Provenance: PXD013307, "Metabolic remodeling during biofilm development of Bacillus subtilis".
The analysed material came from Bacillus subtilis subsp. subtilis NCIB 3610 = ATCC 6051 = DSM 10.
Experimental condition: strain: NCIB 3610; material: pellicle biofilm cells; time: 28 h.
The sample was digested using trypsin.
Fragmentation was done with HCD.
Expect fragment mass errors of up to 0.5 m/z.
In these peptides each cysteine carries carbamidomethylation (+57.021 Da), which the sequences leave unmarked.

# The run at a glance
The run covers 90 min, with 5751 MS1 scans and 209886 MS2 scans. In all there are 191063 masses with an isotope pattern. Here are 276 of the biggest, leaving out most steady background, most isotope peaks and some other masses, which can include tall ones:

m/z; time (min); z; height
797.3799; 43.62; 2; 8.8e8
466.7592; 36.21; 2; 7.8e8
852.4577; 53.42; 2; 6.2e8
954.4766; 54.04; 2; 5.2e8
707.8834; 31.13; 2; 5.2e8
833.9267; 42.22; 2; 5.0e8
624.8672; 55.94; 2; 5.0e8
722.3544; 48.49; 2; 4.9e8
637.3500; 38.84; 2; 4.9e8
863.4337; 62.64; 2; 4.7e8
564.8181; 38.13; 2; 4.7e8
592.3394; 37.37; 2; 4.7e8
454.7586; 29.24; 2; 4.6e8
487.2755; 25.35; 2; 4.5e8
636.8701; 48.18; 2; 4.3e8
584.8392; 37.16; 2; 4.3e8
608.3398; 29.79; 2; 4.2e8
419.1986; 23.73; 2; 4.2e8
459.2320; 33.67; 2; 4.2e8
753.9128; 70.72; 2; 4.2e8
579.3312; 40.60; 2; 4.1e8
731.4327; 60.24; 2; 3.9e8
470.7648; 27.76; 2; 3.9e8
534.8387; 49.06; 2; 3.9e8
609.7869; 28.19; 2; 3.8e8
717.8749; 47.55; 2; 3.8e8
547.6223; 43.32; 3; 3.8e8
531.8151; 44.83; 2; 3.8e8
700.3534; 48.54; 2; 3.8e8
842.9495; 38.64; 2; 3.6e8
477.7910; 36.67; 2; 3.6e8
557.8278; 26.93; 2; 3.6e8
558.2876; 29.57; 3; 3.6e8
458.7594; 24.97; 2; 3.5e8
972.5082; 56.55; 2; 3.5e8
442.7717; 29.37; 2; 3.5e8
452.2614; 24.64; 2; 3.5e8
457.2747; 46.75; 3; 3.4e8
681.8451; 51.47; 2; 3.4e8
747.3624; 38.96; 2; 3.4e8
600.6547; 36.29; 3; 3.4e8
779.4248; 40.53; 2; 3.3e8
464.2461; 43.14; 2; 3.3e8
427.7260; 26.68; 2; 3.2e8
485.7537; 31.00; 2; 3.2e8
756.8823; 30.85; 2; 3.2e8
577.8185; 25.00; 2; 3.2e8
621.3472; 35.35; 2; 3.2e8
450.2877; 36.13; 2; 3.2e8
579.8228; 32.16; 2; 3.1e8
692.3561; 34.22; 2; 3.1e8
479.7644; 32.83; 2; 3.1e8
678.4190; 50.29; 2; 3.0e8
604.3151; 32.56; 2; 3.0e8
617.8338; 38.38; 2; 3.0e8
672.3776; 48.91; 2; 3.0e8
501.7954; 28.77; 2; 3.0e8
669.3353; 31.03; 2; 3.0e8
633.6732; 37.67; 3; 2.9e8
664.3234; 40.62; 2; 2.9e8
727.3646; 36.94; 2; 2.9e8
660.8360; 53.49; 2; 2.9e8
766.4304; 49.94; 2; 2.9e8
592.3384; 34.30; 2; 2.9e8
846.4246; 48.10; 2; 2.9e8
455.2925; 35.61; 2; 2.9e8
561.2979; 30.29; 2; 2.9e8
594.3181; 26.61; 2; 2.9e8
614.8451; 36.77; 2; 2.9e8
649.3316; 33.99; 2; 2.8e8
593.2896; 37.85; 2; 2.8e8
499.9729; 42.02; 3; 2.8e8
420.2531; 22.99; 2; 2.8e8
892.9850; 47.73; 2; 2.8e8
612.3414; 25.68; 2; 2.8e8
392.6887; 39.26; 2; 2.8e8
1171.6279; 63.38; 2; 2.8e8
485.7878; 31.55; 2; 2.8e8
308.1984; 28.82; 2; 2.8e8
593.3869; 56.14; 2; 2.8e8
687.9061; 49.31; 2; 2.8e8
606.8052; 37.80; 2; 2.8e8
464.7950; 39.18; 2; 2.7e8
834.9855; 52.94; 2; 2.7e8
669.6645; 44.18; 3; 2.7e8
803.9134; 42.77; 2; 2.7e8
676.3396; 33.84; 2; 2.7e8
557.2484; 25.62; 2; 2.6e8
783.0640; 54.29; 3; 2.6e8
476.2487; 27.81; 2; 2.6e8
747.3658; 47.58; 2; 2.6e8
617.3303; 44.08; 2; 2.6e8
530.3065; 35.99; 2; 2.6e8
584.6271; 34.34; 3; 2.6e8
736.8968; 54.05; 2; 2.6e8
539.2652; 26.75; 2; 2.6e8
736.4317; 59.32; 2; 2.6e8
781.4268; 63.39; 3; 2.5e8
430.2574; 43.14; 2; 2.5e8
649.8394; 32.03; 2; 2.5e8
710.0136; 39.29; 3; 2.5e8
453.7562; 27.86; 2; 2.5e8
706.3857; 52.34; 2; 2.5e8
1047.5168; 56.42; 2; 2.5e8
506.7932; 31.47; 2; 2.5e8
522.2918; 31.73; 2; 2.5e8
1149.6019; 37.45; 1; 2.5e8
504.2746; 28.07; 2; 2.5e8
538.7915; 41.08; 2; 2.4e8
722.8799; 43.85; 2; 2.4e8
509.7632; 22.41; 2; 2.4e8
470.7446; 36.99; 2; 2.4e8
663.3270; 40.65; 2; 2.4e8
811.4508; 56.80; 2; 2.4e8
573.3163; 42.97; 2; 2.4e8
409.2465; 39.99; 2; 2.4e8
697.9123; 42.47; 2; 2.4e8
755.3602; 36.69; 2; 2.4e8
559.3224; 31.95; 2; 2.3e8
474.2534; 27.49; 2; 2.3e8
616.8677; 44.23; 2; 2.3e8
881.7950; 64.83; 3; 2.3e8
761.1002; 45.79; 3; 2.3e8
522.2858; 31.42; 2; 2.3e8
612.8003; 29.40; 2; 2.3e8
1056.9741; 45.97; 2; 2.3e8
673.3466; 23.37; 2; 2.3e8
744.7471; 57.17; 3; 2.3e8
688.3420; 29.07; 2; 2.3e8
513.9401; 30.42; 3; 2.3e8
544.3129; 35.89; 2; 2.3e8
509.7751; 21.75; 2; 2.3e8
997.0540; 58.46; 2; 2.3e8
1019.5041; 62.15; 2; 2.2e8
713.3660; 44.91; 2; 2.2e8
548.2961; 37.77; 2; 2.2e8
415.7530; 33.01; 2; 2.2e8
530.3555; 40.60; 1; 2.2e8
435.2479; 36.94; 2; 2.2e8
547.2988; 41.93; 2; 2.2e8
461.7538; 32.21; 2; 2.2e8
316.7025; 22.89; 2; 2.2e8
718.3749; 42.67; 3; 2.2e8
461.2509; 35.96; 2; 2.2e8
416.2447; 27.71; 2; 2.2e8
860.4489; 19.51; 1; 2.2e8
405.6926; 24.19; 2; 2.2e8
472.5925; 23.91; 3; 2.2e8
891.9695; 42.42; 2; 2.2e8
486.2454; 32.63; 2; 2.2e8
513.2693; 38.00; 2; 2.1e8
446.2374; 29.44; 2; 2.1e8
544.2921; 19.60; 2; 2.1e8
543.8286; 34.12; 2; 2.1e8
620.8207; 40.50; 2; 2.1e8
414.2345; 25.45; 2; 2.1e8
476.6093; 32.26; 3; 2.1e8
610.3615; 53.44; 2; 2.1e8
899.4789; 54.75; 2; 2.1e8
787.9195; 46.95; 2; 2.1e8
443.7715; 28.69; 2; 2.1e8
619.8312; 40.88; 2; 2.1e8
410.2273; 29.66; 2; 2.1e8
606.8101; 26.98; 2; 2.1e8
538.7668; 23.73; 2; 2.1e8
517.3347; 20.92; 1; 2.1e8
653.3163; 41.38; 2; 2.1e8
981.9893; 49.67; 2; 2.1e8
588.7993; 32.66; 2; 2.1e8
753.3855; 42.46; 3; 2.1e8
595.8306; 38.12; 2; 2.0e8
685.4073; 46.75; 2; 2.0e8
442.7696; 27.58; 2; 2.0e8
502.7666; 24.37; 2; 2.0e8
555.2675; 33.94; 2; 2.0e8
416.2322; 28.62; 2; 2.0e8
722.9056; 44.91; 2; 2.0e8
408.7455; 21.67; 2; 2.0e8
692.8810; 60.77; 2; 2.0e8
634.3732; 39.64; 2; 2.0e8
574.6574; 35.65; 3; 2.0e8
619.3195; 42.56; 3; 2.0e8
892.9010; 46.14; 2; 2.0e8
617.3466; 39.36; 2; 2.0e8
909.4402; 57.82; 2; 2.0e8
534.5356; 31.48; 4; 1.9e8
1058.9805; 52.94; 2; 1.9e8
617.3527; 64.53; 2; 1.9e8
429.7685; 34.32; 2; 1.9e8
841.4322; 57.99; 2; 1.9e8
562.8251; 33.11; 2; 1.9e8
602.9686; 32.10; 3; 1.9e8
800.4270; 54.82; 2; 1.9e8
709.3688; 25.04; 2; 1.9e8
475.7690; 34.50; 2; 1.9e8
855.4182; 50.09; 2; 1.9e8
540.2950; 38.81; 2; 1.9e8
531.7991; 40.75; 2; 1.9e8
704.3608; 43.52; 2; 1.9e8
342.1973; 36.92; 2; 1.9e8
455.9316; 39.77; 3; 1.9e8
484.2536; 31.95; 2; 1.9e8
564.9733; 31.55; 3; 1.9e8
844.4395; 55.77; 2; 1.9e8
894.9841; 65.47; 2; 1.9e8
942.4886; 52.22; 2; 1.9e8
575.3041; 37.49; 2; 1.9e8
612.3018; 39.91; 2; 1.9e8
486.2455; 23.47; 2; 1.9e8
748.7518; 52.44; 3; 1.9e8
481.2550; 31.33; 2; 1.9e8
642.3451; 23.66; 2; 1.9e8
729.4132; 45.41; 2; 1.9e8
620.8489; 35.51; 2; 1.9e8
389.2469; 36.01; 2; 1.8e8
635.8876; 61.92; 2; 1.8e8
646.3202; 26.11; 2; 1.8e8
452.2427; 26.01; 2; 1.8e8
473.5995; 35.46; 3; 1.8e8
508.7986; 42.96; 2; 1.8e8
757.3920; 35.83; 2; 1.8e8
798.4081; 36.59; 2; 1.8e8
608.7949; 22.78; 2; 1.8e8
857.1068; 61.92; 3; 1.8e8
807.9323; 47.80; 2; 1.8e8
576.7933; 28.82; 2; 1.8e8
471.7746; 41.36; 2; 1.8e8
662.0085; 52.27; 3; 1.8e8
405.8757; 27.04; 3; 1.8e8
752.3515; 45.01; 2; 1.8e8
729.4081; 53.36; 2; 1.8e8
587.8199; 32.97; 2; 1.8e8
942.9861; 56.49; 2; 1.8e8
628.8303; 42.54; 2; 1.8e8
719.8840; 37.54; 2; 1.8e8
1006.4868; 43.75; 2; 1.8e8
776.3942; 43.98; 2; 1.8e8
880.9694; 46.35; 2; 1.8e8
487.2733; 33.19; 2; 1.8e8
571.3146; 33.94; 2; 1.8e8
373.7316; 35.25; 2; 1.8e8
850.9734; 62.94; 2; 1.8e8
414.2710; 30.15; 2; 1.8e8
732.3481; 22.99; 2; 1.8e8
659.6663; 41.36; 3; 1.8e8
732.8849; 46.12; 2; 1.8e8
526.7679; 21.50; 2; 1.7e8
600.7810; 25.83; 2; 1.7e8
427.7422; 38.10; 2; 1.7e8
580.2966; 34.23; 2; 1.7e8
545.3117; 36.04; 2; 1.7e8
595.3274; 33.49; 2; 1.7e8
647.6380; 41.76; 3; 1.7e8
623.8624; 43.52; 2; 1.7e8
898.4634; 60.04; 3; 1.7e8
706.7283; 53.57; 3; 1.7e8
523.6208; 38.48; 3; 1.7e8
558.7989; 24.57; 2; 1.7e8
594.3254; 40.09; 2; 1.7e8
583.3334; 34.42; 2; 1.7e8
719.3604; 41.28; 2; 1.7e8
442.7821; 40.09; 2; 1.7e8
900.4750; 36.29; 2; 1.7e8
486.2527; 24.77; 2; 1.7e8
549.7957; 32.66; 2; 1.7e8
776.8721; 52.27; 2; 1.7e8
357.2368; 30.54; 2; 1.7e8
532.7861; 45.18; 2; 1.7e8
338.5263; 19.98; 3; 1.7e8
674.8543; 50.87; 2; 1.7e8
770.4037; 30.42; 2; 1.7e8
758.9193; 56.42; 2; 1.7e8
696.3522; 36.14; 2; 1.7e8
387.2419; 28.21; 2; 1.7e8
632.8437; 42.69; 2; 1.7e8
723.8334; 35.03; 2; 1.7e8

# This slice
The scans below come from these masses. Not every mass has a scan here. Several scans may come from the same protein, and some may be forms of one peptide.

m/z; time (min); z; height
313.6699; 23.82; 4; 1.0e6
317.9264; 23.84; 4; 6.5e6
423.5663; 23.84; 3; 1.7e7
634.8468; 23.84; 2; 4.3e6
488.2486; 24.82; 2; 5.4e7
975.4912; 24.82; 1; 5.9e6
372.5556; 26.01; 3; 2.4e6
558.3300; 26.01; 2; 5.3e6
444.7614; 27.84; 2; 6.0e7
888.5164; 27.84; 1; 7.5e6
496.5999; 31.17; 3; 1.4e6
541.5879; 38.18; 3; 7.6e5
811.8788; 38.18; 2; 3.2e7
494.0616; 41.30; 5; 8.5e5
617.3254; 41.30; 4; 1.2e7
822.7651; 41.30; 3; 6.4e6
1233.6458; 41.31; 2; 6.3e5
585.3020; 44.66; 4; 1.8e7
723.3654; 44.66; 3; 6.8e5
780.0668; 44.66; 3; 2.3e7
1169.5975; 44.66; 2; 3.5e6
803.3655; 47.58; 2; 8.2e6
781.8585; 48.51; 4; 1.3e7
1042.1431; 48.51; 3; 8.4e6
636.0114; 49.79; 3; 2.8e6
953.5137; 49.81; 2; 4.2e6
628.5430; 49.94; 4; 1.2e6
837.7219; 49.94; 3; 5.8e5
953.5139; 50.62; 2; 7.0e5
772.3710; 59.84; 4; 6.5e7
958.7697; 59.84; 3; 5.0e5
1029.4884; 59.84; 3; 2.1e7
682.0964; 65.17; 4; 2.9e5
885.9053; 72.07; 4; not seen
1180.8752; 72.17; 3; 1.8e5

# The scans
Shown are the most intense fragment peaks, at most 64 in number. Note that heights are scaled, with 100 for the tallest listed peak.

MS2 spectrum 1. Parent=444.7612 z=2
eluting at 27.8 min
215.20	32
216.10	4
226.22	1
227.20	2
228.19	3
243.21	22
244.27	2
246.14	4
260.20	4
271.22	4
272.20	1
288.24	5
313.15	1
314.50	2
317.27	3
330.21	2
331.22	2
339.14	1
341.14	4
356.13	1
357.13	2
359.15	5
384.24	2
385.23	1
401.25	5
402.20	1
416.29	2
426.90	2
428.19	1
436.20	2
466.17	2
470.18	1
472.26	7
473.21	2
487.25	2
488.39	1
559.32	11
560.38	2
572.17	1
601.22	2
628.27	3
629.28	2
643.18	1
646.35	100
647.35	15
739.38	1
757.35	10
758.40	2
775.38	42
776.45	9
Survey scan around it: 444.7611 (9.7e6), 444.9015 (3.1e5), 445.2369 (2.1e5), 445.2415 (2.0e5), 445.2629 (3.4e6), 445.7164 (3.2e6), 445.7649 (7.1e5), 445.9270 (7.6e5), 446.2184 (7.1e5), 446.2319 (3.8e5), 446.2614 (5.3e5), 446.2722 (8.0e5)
What each peak is: y6+ (646.35) | y7+ (775.38) | a2+ (215.20) | b2+ (243.21) | y6+ M+1 (647.35) | y5+ (559.32) | y7-H2O+ (757.35) | y7+ M+1 (776.45) | y4+ (472.26) | y3+ (401.25) | y2+ (288.24) | y6-H2O+ (628.27) | y4+ M+1 (473.21) | b6+ (601.22) | y3-NH3+ (384.24) | y5+ M+1 (560.38) | y3+ M+1 (402.20)
Possible sequences: {"IESSALIR": "almost certain, 99%"}

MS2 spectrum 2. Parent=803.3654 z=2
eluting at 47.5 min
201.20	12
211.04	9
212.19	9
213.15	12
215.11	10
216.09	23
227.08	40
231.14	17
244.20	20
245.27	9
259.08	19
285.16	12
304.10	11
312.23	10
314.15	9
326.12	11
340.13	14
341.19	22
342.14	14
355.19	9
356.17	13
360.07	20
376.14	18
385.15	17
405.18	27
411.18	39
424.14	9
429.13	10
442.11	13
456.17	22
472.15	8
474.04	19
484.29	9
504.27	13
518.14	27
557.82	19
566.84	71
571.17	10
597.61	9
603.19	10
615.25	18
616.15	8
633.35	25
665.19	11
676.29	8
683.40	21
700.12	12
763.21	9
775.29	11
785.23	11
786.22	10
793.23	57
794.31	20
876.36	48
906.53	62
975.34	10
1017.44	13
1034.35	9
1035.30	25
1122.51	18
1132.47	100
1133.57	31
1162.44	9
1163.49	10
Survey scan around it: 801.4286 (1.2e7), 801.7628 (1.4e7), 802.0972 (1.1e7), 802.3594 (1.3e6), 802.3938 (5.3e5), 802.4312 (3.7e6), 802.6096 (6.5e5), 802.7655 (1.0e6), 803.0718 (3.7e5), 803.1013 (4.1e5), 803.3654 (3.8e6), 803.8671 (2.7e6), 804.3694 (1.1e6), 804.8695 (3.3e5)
What each peak is: y9+ (1132.47) | y9++ (566.84) | y7+ (906.53) | y6+ (793.23) | y9+ M+1 (1133.57) | y3+ (405.18) | y4+ (518.14) | y5+ (633.35) | y8+ (1035.30) | b4-H2O+ (456.17) | b3+ (360.07) | b4+ (474.04) | b2+ (259.08) | a2+ (231.14) | y8-H2O+ (1017.44) | b6+ (700.12) | y2+ (304.10) | y6-H2O+ (775.29) | b5+ (571.17)
Possible sequences: {"[Gln->pyro-Glu]-QFTNPELCDITER": "almost certain, 99%"}

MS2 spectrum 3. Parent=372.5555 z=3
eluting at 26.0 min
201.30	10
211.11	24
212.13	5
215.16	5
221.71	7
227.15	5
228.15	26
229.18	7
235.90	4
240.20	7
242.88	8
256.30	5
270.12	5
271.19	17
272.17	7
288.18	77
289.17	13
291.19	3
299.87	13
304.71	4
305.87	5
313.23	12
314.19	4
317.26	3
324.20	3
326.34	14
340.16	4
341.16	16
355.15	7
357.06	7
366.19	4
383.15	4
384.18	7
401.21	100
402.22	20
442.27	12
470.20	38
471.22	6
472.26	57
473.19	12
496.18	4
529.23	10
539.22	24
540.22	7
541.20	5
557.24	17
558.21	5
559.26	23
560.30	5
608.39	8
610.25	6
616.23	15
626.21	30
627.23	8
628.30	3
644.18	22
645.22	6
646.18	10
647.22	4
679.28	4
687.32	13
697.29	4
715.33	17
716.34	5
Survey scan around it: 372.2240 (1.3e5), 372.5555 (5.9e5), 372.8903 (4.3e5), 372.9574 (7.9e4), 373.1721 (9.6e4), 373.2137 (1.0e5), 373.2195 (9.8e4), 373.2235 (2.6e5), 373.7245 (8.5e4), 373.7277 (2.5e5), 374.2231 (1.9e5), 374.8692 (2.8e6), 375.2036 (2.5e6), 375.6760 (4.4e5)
Relative to scan 1, the neutral mass is about 227.14 Da heavier. The peaks in common include scan 1's y2+, y3+, y4+, y5+ and y6+. Shifted by that mass: scan 1's b2+ to 470.20 (b4+ here).
What each peak is: y3+ (401.21) | y2+ (288.18) | y4+ (472.26) | b4+ (470.20) | b6-H2O+ (626.21) | b2+ (228.15) | b5-H2O+ (539.22) | y5+ (559.26) | b6+ (644.18) | y3+ M+1 (402.22) | b7+ (715.33) | b5+ (557.24) | b3+ (341.16) | y4+ M+1 (473.19) | a3+ (313.23) | y6+ (646.18) | y3++ (201.30) | b6-H2O+ M+1 (627.23) | y3-NH3+ (384.18) | b6+ M+1 (645.22) | b7+ M+1 (716.34) | b5+ M+1 (558.21) | y5+ M+1 (560.30) | b7-H2O+ (697.29) | y6+ M+1 (647.22)
Possible sequences: {"ARIESSALIR": "almost certain, 99%"}

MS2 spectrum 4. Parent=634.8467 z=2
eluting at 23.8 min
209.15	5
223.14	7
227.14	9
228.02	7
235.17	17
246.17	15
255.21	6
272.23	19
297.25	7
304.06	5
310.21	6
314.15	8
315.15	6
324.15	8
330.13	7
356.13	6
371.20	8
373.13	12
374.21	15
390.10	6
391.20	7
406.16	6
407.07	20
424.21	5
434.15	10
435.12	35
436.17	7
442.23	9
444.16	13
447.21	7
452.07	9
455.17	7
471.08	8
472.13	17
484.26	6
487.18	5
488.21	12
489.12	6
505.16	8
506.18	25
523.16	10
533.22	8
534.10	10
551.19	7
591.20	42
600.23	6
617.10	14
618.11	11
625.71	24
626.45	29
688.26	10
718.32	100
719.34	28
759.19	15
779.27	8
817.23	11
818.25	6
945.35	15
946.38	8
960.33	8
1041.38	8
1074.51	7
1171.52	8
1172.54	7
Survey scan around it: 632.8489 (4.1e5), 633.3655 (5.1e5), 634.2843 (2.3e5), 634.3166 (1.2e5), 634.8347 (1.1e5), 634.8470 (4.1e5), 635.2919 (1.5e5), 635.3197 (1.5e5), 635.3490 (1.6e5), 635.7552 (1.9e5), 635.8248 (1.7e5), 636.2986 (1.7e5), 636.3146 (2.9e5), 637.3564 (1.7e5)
What each peak is: y6+ (718.32) | b4-NH3+ (435.12) | y6+ M+1 (719.34) | p-H2O++ (625.71) | y2+ (272.23) | y7+ (817.23) | b4-H2O+ (434.15) | b5-NH3+ (534.10) | a5+ (523.16) | b4+ (452.07) | b5-H2O+ or y9-H2O++ (533.22) | y3+ (371.20) | b4-NH3+ M+1 (436.17) | b5+ (551.19) | y2-NH3+ (255.21) | y7+ M+1 (818.25) | y4+ (484.26) | a4+ (424.21)
Possible sequences: {"QGEHVPHLVPR": "almost certain, 99%"}

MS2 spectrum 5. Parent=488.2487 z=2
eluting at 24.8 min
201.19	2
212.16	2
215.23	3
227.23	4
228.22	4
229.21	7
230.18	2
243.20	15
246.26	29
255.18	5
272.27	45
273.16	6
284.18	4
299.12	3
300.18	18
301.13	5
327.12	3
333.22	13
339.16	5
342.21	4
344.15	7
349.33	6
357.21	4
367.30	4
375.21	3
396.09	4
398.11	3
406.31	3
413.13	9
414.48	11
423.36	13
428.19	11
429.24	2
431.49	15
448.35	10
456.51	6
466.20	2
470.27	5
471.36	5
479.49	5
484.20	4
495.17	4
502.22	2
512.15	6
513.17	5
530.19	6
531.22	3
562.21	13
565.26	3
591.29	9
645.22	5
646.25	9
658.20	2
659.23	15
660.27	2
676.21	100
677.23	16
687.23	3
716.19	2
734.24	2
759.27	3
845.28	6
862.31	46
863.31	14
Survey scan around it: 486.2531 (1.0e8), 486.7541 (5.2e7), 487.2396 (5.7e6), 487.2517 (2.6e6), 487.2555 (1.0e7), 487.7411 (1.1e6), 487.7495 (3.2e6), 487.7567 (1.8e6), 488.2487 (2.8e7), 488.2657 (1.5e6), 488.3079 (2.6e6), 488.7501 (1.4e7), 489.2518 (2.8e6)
What each peak is: y6+ (676.21) | y7+ (862.31) | a2+ (272.27) | y2+ (246.26) | b2+ (300.18) | y6+ M+1 (677.23) | y6-NH3+ (659.23) | y7+ M+1 (863.31) | y5+ (562.21) | y3+ (333.22) | y4+ (448.35) | y2-NH3+ (229.21) | y6-NH3+ M+1 (660.27)
Possible sequences: {"LWNNDSVK": "almost certain, 99%"}

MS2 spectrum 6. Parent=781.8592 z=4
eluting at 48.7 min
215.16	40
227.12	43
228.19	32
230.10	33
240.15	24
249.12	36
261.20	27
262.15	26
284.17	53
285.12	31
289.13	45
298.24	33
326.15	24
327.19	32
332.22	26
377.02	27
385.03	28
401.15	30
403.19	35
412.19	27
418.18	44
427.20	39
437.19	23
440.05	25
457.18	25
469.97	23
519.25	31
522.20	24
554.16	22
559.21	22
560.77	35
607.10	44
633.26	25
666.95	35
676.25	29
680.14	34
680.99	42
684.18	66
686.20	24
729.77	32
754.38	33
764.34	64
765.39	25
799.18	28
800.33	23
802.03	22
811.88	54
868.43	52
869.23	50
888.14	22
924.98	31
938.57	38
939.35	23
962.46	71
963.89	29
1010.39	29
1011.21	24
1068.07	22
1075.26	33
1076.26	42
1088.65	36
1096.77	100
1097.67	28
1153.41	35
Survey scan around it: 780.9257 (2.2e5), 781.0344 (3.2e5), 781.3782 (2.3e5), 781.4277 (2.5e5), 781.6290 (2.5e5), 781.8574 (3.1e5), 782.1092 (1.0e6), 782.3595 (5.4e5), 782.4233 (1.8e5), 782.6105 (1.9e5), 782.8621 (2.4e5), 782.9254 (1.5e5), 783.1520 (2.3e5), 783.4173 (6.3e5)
What each peak is: y18++ (1096.77) | y7+ (962.46) | y5+ (684.18) | y13++ (868.43) | y3+ (427.20) | y19++ (1153.41) | b4+ (403.19) | y8+ (1075.26) | y14++ (924.98) | y16++ (1010.39) | y6+ (799.18) | b13-H2O++ (686.20) | y17++ (1068.07)
Possible sequences: {"STLTCQEIGDGNLNYVFHIYDQEHDR": "almost certain, 99%"}

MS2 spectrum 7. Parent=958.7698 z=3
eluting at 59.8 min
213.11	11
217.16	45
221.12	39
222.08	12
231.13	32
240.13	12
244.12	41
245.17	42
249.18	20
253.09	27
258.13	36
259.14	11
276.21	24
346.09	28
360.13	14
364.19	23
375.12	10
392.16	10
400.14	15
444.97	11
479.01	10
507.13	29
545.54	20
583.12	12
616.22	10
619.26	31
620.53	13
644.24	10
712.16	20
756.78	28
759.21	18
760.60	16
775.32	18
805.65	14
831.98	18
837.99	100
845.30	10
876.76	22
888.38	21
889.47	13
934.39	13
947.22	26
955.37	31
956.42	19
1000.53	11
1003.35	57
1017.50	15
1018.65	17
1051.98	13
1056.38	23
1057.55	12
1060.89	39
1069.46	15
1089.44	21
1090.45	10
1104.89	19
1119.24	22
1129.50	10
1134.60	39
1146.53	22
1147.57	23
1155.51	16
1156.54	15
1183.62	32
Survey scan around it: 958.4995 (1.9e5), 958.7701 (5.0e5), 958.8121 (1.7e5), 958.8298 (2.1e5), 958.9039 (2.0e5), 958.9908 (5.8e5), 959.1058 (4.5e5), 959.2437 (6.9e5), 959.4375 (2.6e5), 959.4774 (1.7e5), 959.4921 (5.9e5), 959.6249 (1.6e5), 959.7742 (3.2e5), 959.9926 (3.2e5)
What each peak is: y20+++ (837.99) | y16++ (1003.35) | a2+ (221.12) | y17++ (1060.89) | b2-H2O+ or b4++ (231.13) | y5+ (619.26) | b3-H2O+ (346.09) | y2+ (276.21) | b3+ (364.19) | y9+ (1146.53) | y7+ (888.38) | y11++ (712.16) | b2+ (249.18) | y6+ (775.32) | y8+ (1017.50) | y19+++ (805.65) | y7+ M+1 (889.47) | y15++ (934.39) | y8-NH3+ (1000.53) | y7++ (444.97) | y9-NH3+ (1129.50) | y3+ (375.12)
Possible sequences: {"FTDPFFDHDTNDFEEELRPFVEK": "almost certain, 99%"}

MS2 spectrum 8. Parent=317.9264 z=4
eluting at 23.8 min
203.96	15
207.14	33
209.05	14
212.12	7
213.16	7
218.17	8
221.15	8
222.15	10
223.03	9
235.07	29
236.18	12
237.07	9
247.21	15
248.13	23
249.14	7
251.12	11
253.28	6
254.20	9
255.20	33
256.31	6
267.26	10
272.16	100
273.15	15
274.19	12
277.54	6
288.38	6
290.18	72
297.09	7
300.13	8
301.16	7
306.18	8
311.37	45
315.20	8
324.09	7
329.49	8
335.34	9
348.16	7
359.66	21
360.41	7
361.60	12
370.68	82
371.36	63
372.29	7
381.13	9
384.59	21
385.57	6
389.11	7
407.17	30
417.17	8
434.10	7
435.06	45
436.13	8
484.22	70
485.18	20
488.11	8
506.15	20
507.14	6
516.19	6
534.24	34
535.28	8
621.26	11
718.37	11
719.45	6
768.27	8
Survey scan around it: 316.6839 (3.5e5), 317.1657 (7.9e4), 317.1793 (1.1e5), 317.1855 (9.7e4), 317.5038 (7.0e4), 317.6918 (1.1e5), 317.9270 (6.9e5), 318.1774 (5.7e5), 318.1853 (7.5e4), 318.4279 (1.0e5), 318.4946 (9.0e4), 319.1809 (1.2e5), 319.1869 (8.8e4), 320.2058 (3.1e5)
The same neutral mass as scan 4, in a different charge state and at about the same time. Recurring here: that scan's y2+, y3+, y4+ and y6+.
What each peak is: y2+ (272.16) | y4+ (484.22) | y3+ (371.36) | y5++ (311.37) | y6++ (359.66) | y4+ M+1 (485.18) | y5+ (621.26) | y6+ (718.37) | b5-H2O++ (267.26) | y10+++ (381.13) | y2-H2O+ (254.20) | b3+ (315.20) | b4-H2O+ (434.10) | y3+ M+1 (372.29) | b3-H2O+ (297.09) | y6+ M+1 (719.45)
Possible sequences: {"QGEHVPHLVPR": "almost certain, 99%"}

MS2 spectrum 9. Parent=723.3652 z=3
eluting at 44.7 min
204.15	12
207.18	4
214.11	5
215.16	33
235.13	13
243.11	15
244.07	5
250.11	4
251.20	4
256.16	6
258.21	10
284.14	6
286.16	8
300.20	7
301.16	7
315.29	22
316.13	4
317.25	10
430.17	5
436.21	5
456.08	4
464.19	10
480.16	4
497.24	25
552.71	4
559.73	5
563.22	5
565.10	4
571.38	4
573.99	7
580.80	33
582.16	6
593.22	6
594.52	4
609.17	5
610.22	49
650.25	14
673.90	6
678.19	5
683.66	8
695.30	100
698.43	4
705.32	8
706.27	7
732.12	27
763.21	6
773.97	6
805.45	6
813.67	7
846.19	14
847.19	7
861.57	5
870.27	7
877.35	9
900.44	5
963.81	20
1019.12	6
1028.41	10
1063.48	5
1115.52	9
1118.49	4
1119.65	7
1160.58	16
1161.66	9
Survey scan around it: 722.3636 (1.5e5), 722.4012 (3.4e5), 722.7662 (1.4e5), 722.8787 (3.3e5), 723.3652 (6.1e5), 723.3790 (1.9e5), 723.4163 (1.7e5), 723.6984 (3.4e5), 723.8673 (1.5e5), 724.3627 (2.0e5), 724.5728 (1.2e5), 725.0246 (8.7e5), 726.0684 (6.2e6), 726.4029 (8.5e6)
What each peak is: a2+ (215.16) | y15+++ (580.80) | y13++ (732.12) | y17++ (963.81) | b2+ (243.11) | y6+ (650.25) | y2+ (204.15) | y3+ (317.25) | y9+ or y18++ (1028.41) | y4+ (464.19) | y10+ (1115.52) | y5+ (593.22) | y8+ (900.44)
Possible sequences: {"IEGENYPHLSQHIGEFLGK": "almost certain, 99%"}

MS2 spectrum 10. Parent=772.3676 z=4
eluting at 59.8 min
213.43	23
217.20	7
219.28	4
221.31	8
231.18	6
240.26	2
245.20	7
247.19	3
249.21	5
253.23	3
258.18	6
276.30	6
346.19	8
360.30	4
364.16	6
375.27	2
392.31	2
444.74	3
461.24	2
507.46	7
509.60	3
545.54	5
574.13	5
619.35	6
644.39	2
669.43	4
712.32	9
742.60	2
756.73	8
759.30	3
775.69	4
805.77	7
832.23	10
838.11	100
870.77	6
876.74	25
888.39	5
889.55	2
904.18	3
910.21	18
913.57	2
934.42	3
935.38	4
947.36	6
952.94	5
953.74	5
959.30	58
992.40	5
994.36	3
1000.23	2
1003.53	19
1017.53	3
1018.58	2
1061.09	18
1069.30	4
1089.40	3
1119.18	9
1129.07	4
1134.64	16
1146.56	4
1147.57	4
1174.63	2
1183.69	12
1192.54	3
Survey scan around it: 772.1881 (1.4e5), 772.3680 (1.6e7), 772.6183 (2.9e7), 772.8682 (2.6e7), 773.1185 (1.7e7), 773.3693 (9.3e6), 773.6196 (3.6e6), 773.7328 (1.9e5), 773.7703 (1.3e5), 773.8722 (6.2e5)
Against scan 7, this peptide measures about 212.15 Da heavier. The two peak together, so the shorter may have broken off the longer in the ion source. The peaks in common include scan 7's y3+, y5+, y7+, y8+, y9+, y11++, y15++ and y20+++. Moved by the same mass: that scan's b2+ to 461.24 (b4+ here).
What each peak is: y20+++ (838.11) | b2+ (213.43) | y22+++ (910.21) | y11++ (712.32) | y18+++ (756.73) | y5+ (619.35) | y2-H2O+ (258.18) | y2+ (276.30) | y7+ (888.39) | b3+ (360.30) | y9+ (1146.56) | y15++ (934.42) | y8+ (1017.53) | b4+ (461.24) | y7+ M+1 (889.55) | y3+ (375.27)
Possible sequences: {"LVFTDPFFDHDTNDFEEELRPFVEK": "almost certain, 99%"}

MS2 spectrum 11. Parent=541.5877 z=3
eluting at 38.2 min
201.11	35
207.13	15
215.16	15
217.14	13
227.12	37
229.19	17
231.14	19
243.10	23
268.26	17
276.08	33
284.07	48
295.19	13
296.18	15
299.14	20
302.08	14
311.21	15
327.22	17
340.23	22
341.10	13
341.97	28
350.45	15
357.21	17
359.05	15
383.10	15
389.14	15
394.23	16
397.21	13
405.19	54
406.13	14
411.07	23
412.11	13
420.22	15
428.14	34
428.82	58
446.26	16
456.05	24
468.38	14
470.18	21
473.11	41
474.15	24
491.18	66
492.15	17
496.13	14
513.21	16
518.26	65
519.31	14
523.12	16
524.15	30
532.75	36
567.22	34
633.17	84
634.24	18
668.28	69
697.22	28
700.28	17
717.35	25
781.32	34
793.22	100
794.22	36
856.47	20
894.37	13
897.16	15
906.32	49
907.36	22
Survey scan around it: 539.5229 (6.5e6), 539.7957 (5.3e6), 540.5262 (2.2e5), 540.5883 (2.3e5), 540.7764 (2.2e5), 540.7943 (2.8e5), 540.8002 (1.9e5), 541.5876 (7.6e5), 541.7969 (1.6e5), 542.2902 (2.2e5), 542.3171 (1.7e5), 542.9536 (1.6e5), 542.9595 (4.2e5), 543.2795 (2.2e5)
Against scan 2, this peptide measures about 17.03 Da heavier. Recurring here: scan 2's y3+, y4+, y5+, y6+, y7+ and y9++. Shifted by that mass: that scan's b2+ to 276.08, b4+ to 491.18, b6+ to 717.35.
What each peak is: y6+ (793.22) | y5+ (633.17) | b4+ (491.18) | y4+ (518.26) | y3+ (405.19) | y7+ (906.32) | y6+ M+1 (794.22) | y9++ (567.22) | b2+ (276.08) | b6+ (717.35) | y7+ M+1 (907.36) | y5+ M+1 (634.24) | b4+ M+1 (492.15) | b6++ or b3-H2O+ (359.05) | y4+ M+1 (519.31) | b8++ (496.13) | y3+ M+1 (406.13) | y6++ (397.21)
Possible sequences: {"QFTNPELCDITER": "almost certain, 99%"}

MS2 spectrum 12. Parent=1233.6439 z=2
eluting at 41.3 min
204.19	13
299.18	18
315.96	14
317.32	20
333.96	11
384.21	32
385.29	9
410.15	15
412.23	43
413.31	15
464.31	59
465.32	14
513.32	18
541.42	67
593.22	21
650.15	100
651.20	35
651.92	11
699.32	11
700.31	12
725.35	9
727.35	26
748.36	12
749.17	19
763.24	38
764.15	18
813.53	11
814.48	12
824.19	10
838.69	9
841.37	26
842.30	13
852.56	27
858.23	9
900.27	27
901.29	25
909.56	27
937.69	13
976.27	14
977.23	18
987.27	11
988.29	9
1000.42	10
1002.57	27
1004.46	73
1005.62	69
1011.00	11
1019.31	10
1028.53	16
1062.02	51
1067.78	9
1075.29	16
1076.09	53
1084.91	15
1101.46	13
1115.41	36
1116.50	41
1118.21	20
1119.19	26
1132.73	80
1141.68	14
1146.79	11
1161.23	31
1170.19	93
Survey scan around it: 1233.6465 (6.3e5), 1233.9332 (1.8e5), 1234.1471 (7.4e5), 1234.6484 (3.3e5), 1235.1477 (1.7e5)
Relative to scan 9, the neutral mass is about 298.20 Da heavier. The peaks in common include that scan's y2+, y3+, y4+, y5+, y6+, y8+ and y10+. Shifted by that mass: scan 9's b2+ to 541.42 (b5+ here).
What each peak is: y6+ (650.15) | b9+ (1004.46) | b5+ (541.42) | y4+ (464.31) | b4+ (412.23) | y7+ (763.24) | y10+ (1115.41) | y6+ M+1 (651.20) | a4+ (384.21) | y8+ (900.27) | b7+ (727.35) | b8+ (841.37) | y5+ (593.22) | y3+ (317.32) | y7+ M+1 (764.15) | b3+ (299.18) | a5+ (513.32) | y9+ (1028.53) | b4+ M+1 (413.31) | y4+ M+1 (465.32) | b8+ M+1 (842.30) | y2+ (204.19) | b10+ (1101.46) | a7+ (699.32) | y14++ or a8+ (813.53) | b9-NH3+ (987.27)
Possible sequences: {"KGLIEGENYPHLSQHIGEFLGK": "almost certain, 99%"}

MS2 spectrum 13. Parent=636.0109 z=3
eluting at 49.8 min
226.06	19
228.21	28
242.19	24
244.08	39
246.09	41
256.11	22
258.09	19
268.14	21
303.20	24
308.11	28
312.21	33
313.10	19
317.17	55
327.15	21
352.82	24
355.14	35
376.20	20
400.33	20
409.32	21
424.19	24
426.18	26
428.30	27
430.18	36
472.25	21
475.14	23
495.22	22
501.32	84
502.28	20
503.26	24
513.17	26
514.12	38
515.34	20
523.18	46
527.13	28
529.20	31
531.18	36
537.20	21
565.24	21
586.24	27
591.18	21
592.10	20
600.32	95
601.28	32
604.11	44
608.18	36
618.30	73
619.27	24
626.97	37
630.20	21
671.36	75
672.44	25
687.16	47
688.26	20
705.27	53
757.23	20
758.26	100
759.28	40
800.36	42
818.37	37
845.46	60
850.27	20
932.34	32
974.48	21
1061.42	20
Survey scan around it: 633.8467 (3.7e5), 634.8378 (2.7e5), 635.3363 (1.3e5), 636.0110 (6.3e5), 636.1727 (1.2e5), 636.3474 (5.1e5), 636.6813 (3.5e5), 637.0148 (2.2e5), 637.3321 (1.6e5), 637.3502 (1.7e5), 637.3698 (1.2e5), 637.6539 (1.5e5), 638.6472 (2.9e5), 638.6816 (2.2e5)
What each peak is: y8+ (758.26) | y6+ (600.32) | y5+ (501.32) | y7+ (671.36) | b11++ (618.30) | y9+ (845.46) | y3+ (317.17) | b6+ (705.27) | b5+ (604.11) | b7-H2O+ (800.36) | y2+ (246.09) | y8+ M+1 (759.28) | b7+ (818.37) | y4+ (430.18) | b9++ (531.18) | b3+ (312.21) | b8+ (932.34) | b5-H2O+ (586.24) | y7+ M+1 (672.44) | b4+ (475.14) | y10+ (974.48) | p-H2O+++ (630.20) | y5+ M+1 (502.28) | b9+ (1061.42)
Possible sequences: {"TPLYETLNESSAVALAVK": "almost certain, 99%"}

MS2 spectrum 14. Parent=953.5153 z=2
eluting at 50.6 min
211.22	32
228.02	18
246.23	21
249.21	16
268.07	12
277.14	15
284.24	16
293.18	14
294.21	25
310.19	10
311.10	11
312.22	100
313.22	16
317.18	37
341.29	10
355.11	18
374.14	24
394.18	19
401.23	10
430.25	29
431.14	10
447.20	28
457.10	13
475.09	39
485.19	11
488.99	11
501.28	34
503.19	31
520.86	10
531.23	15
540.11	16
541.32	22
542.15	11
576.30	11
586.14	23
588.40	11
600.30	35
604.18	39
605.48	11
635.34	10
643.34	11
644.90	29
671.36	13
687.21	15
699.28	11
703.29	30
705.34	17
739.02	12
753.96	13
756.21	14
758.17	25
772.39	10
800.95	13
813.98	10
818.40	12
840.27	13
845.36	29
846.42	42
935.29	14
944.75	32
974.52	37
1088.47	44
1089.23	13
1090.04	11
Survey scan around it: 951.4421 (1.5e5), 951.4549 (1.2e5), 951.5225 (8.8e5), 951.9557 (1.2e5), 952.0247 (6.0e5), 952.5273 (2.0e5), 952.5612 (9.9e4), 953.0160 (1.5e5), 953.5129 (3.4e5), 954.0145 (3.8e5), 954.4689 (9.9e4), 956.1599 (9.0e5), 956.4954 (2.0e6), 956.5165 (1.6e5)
The same neutral mass as scan 13, at another charge. The peaks in common include that scan's y2+, y3+, y4+, y5+, y6+, y7+, y9+ and y10+.
What each peak is: b3+ (312.22) | y11+ (1088.47) | b4+ (475.09) | b5+ (604.18) | y10+ (974.52) | y3+ (317.18) | y6+ (600.30) | y5+ (501.28) | p-H2O++ (944.75) | y9+ (845.36) | y4+ (430.25) | a4+ (447.20) | b5-H2O+ (586.14) | y2+ (246.23) | y2-H2O+ (228.02) | b6+ (705.34) | b6-H2O+ (687.21) | y7+ (671.36) | b4-H2O+ (457.10) | b7+ (818.40) | a5+ (576.30) | y4+ M+1 (431.14)
Possible sequences: {"TPLYETLNESSAVALAVK": "almost certain, 99%"}

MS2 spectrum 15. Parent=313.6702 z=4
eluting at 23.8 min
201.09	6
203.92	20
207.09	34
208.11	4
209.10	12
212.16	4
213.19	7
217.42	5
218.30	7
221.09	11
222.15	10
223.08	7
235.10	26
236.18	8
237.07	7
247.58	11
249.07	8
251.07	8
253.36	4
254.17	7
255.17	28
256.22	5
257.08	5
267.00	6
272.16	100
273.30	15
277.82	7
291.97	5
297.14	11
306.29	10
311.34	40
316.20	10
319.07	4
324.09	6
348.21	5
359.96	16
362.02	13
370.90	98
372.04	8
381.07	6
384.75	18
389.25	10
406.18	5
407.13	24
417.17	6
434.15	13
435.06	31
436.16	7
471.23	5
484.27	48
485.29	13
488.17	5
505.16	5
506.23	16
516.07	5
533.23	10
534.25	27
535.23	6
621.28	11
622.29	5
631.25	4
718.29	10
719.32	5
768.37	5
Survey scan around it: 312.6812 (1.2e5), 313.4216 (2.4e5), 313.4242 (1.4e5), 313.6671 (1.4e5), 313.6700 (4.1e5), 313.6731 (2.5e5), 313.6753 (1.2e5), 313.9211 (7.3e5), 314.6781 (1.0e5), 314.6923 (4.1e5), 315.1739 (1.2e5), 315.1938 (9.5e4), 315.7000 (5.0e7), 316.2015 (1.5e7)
Relative to scan 8, the neutral mass is about 17.02 Da lighter. Shared peaks include that scan's y2+, y4+, y5+, y5++ and y6+.
What each peak is: y2+ (272.16) | y4+ (484.27) | y5++ (311.34) | b4+ (435.06) | b5+ (534.25) | a4+ (407.13) | b7++ (384.75) | y6++ or b10+++ (359.96) | y9+++ (362.02) | y4+ M+1 (485.29) | y5+ (621.28) | b6++ (316.20) | y6+ (718.29) | y9-H2O++ (533.23) | b4+ M+1 (436.16) | b5+ M+1 (535.23) | b7+ (768.37) | y5+ M+1 (622.29) | y6+ M+1 (719.32) | b6+ (631.25)
Possible sequences: {"[Gln->pyro-Glu]-QGEHVPHLVPR": "almost certain, 99%"}

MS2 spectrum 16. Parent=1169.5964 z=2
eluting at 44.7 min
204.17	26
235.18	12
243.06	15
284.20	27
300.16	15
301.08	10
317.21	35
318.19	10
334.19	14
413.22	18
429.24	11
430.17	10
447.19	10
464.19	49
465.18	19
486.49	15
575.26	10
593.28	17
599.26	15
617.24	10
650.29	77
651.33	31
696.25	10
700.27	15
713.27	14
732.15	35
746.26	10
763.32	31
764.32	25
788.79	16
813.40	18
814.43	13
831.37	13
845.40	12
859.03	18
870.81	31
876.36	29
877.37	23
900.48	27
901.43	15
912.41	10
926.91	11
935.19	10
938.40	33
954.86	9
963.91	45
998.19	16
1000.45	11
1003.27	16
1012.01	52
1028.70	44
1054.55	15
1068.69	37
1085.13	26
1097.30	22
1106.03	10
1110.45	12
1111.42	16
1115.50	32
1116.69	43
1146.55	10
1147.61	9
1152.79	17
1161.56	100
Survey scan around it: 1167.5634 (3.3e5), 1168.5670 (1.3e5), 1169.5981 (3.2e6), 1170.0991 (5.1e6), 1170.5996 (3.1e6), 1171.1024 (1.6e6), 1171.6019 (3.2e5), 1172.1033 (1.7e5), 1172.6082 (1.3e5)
Compared with scan 12, the neutral mass is about 128.10 Da lighter. Recurring here: that scan's y2+, y3+, y4+, y5+, y6+, y7+, y8+ and y10+. Moved by the same mass: that scan's b4+ to 284.20 (b3+ here), b5+ to 413.22 (b4+ here), b7+ to 599.26 (b6+ here), b8+ to 713.27 (b7+ here), b9+ to 876.36 (b8+ here).
What each peak is: p-NH3++ (1161.56) | y6+ (650.29) | y4+ (464.19) | y17++ (963.91) | y3+ (317.21) | y13++ (732.15) | y10+ (1115.50) | y7+ (763.32) | y15++ (870.81) | y6+ M+1 (651.33) | b8+ (876.36) | b3+ (284.20) | y8+ (900.48) | y2+ (204.17) | y4+ M+1 (465.18) | y14++ (813.40) | b4+ (413.22) | y5+ (593.28) | y8+ M+1 (901.43) | y3-NH3+ (300.16) | b6+ (599.26) | b7+ (713.27) | b10+ (1110.45) | y16++ (935.19) | y4-NH3+ (447.19) | b7-NH3+ (696.25) | y5-H2O+ (575.26)
Possible sequences: {"GLIEGENYPHLSQHIGEFLGK": "almost certain, 99%"}

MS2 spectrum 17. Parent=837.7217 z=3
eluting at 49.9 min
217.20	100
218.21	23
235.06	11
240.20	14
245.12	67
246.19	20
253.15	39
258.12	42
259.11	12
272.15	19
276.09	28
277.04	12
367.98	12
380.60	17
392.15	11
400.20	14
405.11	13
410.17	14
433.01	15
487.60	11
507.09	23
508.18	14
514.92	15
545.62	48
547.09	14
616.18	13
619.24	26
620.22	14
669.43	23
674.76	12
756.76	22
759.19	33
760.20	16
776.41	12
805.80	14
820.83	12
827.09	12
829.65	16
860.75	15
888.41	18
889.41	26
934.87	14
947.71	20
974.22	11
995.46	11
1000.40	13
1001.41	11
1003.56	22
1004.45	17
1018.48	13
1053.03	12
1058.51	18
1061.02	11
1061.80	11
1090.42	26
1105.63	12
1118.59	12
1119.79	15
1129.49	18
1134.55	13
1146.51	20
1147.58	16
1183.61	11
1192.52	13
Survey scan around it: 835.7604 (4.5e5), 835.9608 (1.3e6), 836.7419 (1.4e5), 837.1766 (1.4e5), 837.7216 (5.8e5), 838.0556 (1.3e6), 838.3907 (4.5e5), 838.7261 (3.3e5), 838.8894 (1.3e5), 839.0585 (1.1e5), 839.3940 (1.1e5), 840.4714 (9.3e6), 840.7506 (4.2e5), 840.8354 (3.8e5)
Compared with scan 7, the neutral mass is about 363.14 Da lighter. The peaks in common include that scan's y2+, y5+, y7+, y9+ and y15++.
What each peak is: a2+ (217.20) | b2+ (245.12) | b9++ (545.62) | b6+ (759.19) | y2+ (276.09) | y5+ (619.24) | b4+ (507.09) | y9+ (1146.51) | y9-NH3+ (1129.49) | y7+ (888.41) | y9+ M+1 (1147.58) | b6+ M+1 (760.20) | y15++ (934.87) | y5+ M+1 (620.22) | a5+ (616.18) | b18++ (1118.59) | b8+ (974.22) | b8++ (487.60) | b16++ (995.46) | b3+ (392.15)
Possible sequences: {"PFFDHDTNDFEEELRPFVEK": "almost certain, 99%"}

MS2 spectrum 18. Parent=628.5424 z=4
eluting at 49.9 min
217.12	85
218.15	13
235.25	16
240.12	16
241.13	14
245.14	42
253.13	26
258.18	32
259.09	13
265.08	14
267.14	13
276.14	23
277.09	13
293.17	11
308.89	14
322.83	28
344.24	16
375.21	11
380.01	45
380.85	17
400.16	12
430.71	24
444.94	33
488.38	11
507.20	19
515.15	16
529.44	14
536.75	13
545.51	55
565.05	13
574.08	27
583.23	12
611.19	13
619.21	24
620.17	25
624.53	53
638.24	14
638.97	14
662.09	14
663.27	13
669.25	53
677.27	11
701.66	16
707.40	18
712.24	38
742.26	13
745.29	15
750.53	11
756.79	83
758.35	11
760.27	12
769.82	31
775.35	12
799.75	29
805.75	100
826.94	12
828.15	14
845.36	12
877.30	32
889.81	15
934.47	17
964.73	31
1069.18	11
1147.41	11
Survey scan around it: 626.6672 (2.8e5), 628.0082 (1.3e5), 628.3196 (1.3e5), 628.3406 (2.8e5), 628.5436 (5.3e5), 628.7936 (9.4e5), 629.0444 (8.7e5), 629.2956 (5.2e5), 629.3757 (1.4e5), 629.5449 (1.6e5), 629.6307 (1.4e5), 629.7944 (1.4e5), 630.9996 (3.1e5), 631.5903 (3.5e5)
The same neutral mass as scan 17, at another charge and at about the same time. Shared peaks include scan 17's b2+, b4+, y2+ and y15++.
What each peak is: y19+++ (805.75) | a2+ (217.12) | y18+++ (756.79) | b9++ or y13-H2O+++ (545.51) | y16+++ (669.25) | b6++ (380.01) | b2+ (245.14) | y11++ (712.24) | y7++ (444.94) | y14++ (877.30) | y12++ (769.82) | b5++ (322.83) | y5+ or b10++ (619.21) | b7++ (430.71) | y2+ (276.14) | b4+ (507.20) | y15++ (934.47) | y10++ (638.24) | y6+ (775.35) | y6-NH3+ (758.35) | y3+ (375.21) | b17++ (1069.18)
Possible sequences: {"PFFDHDTNDFEEELRPFVEK": "almost certain, 99%"}

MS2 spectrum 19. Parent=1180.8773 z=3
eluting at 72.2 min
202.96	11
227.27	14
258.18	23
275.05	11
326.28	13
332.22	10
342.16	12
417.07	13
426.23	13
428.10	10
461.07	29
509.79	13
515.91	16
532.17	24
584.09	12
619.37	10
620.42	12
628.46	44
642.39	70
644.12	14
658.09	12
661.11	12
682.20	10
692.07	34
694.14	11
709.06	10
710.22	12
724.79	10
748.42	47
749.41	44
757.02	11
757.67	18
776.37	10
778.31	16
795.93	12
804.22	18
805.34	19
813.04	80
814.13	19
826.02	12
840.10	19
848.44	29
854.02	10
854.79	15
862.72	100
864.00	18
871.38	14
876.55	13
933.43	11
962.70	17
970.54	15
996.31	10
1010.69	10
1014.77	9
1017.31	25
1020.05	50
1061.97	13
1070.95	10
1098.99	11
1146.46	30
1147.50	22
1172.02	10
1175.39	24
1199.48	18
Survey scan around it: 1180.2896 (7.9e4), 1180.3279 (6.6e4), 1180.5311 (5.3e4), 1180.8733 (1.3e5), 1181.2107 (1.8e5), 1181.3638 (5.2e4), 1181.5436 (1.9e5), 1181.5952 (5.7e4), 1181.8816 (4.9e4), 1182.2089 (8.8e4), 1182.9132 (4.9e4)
What each peak is: b15++ (862.72) | b14++ (813.04) | b11++ (642.39) | b17++ (1020.05) | y6+ (748.42) | b12++ (692.07) | b10+ (1146.46) | y3+ (461.07) | b9+ (1017.31) | y4+ (532.17) | b5++ or y2-NH3+ (258.18) | b10+ M+1 (1147.50) | b6+ (644.12) | y5+ (661.11) | y2+ (275.05) | b18++ or y17-H2O++ (1070.95) | y8+ (996.31)
Possible sequences: {"DGADREPLYEHVNQVWETFEETFSEAWQK": "almost certain, 99%"}

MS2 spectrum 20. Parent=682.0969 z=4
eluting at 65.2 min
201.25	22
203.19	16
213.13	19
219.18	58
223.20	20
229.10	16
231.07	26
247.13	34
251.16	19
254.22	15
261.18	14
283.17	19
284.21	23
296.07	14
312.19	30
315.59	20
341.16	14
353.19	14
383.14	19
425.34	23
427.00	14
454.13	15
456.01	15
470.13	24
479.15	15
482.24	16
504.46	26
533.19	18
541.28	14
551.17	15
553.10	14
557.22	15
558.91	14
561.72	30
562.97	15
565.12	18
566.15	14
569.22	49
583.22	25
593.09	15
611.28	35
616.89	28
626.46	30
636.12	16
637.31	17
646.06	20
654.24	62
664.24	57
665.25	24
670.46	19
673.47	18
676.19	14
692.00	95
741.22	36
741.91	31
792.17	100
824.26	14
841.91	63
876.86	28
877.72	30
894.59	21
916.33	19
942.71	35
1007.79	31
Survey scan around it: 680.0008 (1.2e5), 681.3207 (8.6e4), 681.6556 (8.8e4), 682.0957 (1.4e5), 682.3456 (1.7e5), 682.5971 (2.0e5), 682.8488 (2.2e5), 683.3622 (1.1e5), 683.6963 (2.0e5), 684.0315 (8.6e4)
What each peak is: y13++ (792.17) | y11++ (692.00) | y14++ (841.91) | a2+ (219.18) | y12++ (741.22) | y16++ (942.71) | b2+ (247.13) | y8+ (1007.79) | y10++ (626.46) | y8++ (504.46) | y7+ (894.59) | y5+ (670.46) | b16++ (916.33) | b2-H2O+ or y2-NH3+ (229.10) | y4+ (557.22) | b4-H2O+ (479.15) | b7-H2O+ (824.26) | y3-H2O+ (341.16)
Possible sequences: {"VFYSDTEMAVTVMEDLSHLK[Butyryl]IAR": "more likely than not, 75%"}

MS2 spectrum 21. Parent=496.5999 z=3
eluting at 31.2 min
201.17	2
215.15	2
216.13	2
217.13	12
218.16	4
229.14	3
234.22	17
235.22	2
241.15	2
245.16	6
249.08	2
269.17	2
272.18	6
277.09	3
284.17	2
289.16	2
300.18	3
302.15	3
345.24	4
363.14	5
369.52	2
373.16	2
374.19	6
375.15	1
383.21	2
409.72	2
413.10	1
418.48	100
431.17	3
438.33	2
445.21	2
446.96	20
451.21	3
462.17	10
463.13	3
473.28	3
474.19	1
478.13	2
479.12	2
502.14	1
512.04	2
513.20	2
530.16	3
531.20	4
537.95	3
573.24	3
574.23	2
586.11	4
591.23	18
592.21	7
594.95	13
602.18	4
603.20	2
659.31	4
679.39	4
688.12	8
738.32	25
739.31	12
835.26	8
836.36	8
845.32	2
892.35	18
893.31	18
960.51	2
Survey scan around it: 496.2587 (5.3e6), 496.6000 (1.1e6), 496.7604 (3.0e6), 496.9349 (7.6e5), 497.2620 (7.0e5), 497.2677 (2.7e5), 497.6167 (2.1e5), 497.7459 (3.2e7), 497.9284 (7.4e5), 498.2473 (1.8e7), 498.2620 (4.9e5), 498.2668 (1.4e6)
What each peak is: y4+ (418.48) | b10-H2O++ (591.23) | y11++ (594.95) | y6+ (659.31) | y5+ (531.20) | y10++ (537.95) | b2+ (300.18) | y3+ (289.16) | y9+ (960.51)
Possible sequences: {"LWNNDSVKIEAAK": "almost certain, 99%"}

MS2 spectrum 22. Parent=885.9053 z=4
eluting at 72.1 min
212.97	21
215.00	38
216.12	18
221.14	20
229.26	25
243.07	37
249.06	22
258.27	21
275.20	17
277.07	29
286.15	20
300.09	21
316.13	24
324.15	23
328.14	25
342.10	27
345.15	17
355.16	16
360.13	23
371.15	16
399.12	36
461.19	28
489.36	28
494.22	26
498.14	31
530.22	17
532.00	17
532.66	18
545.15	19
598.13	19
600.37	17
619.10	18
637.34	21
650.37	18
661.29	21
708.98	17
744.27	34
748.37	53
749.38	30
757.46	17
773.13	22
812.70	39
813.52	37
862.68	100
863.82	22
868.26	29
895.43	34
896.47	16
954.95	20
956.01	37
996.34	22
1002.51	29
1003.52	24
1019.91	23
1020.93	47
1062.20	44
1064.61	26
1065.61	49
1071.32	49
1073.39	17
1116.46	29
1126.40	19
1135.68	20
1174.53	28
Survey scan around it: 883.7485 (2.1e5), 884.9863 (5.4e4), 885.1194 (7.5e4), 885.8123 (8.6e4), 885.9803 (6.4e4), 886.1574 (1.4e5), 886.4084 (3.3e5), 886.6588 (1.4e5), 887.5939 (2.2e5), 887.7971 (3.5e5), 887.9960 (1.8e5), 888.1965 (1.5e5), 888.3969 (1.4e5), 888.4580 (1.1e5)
Same neutral mass as scan 19, in a different charge state and at about the same time. Recurring here: that scan's b14++, b15++, b17++, y2+, y3+, y5+, y6+ and y8+.
What each peak is: b15++ (862.68) | y6+ (748.37) | b14++ (812.70) | y7+ (895.43) | b5-NH3+ (498.14) | y6+ M+1 (749.38) | y3+ (461.19) | b17++ (1019.91) | y8+ (996.34) | b5++ or y2-NH3+ (258.27) | y5+ (661.29) | y2+ (275.20) | b7++ (371.15) | y7+ M+1 (896.47)
Possible sequences: {"DGADREPLYEHVNQVWETFEETFSEAWQK": "almost certain, 99%"}

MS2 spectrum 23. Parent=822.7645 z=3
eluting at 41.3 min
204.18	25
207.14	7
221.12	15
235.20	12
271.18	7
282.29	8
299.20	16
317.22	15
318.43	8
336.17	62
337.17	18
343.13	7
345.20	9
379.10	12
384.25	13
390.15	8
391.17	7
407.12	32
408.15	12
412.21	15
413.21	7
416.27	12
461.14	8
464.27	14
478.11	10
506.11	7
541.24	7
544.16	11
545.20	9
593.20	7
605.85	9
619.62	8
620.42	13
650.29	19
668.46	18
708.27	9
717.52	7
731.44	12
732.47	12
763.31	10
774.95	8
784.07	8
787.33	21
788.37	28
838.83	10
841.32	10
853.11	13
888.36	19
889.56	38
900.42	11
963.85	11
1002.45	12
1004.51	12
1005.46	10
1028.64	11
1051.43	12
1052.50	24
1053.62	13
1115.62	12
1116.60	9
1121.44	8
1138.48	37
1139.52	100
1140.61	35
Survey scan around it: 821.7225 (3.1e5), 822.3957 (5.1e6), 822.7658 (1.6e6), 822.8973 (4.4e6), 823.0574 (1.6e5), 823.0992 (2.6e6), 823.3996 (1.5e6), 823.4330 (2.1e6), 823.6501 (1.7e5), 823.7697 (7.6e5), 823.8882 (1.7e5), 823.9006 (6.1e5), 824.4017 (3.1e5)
The same neutral mass as scan 12, in a different charge state and at about the same time. Recurring here: scan 12's y3+, y4+, y5+, y6+, y7+, y8+, y9+ and y10+.
What each peak is: y2+ (204.18) | y6+ (650.29) | b3+ (299.20) | y3+ (317.22) | b4+ (412.21) | y4+ (464.27) | a4+ (384.25) | b18++ (1002.45) | b9+ (1004.51) | y10+ (1115.62) | y8+ (900.42) | y9+ (1028.64) | y7+ (763.31) | b8+ (841.32) | y11-H2O++ (605.85) | y10+ M+1 (1116.60) | b14++ (784.07) | b3-NH3+ (282.29) | b14-H2O++ (774.95) | b4++ (207.14) | y5+ (593.20) | b5+ (541.24)
Possible sequences: {"KGLIEGENYPHLSQHIGEFLGK": "almost certain, 99%"}

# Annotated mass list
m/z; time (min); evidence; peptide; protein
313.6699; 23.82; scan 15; [Gln->pyro-Glu]-QGEHVPHLVPR; mtnK
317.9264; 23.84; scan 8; QGEHVPHLVPR; mtnK
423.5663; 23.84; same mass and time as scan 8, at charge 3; QGEHVPHLVPR; mtnK
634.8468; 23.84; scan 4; QGEHVPHLVPR; mtnK
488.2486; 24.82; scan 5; LWNNDSVK; mtnK
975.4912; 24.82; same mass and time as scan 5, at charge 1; LWNNDSVK; mtnK
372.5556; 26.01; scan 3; ARIESSALIR; mtnK
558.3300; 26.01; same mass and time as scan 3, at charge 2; ARIESSALIR; mtnK
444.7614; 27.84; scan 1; IESSALIR; mtnK
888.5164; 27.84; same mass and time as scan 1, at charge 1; IESSALIR; mtnK
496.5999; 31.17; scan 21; LWNNDSVKIEAAK; mtnK
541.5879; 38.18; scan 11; QFTNPELCDITER; mtnK
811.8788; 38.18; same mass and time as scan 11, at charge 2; QFTNPELCDITER; mtnK
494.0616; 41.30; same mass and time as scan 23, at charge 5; KGLIEGENYPHLSQHIGEFLGK; mtnK
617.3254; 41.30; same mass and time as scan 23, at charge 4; KGLIEGENYPHLSQHIGEFLGK; mtnK
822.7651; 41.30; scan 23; KGLIEGENYPHLSQHIGEFLGK; mtnK
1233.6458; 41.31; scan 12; KGLIEGENYPHLSQHIGEFLGK; mtnK
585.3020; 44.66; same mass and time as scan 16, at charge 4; GLIEGENYPHLSQHIGEFLGK; mtnK
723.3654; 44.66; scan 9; IEGENYPHLSQHIGEFLGK; mtnK
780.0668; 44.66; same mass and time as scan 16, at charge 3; GLIEGENYPHLSQHIGEFLGK; mtnK
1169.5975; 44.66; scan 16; GLIEGENYPHLSQHIGEFLGK; mtnK
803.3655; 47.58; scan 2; [Gln->pyro-Glu]-QFTNPELCDITER; mtnK
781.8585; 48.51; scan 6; STLTCQEIGDGNLNYVFHIYDQEHDR; mtnK
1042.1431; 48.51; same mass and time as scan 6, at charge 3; STLTCQEIGDGNLNYVFHIYDQEHDR; mtnK
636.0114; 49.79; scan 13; TPLYETLNESSAVALAVK; mtnK
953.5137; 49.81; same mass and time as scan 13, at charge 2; TPLYETLNESSAVALAVK; mtnK
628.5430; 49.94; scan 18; PFFDHDTNDFEEELRPFVEK; mtnK
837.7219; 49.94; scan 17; PFFDHDTNDFEEELRPFVEK; mtnK
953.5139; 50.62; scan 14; TPLYETLNESSAVALAVK; mtnK
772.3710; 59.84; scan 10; LVFTDPFFDHDTNDFEEELRPFVEK; mtnK
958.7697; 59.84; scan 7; FTDPFFDHDTNDFEEELRPFVEK; mtnK
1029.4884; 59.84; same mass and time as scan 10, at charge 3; LVFTDPFFDHDTNDFEEELRPFVEK; mtnK
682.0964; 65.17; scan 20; VFYSDTEMAVTVMEDLSHLK[Butyryl]IAR (uncertain); mtnK, if the peptide is right
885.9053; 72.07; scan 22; DGADREPLYEHVNQVWETFEETFSEAWQK; mtnK
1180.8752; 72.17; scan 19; DGADREPLYEHVNQVWETFEETFSEAWQK; mtnK

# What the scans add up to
- Scans 1, 2, 3, 4, 5, 6, 7, 8, 9, 10, 11, 12, 13, 14, 15, 16, 17, 18, 19, 21, 22 and 23: 15 peptides of Methylthioribose kinase (mtnK, O31663). These scans cover residues 6-23, 31-56, 81-101, 125-146, 167-217 and 278-306 of its 397 residues. Scan 20 may belong here too.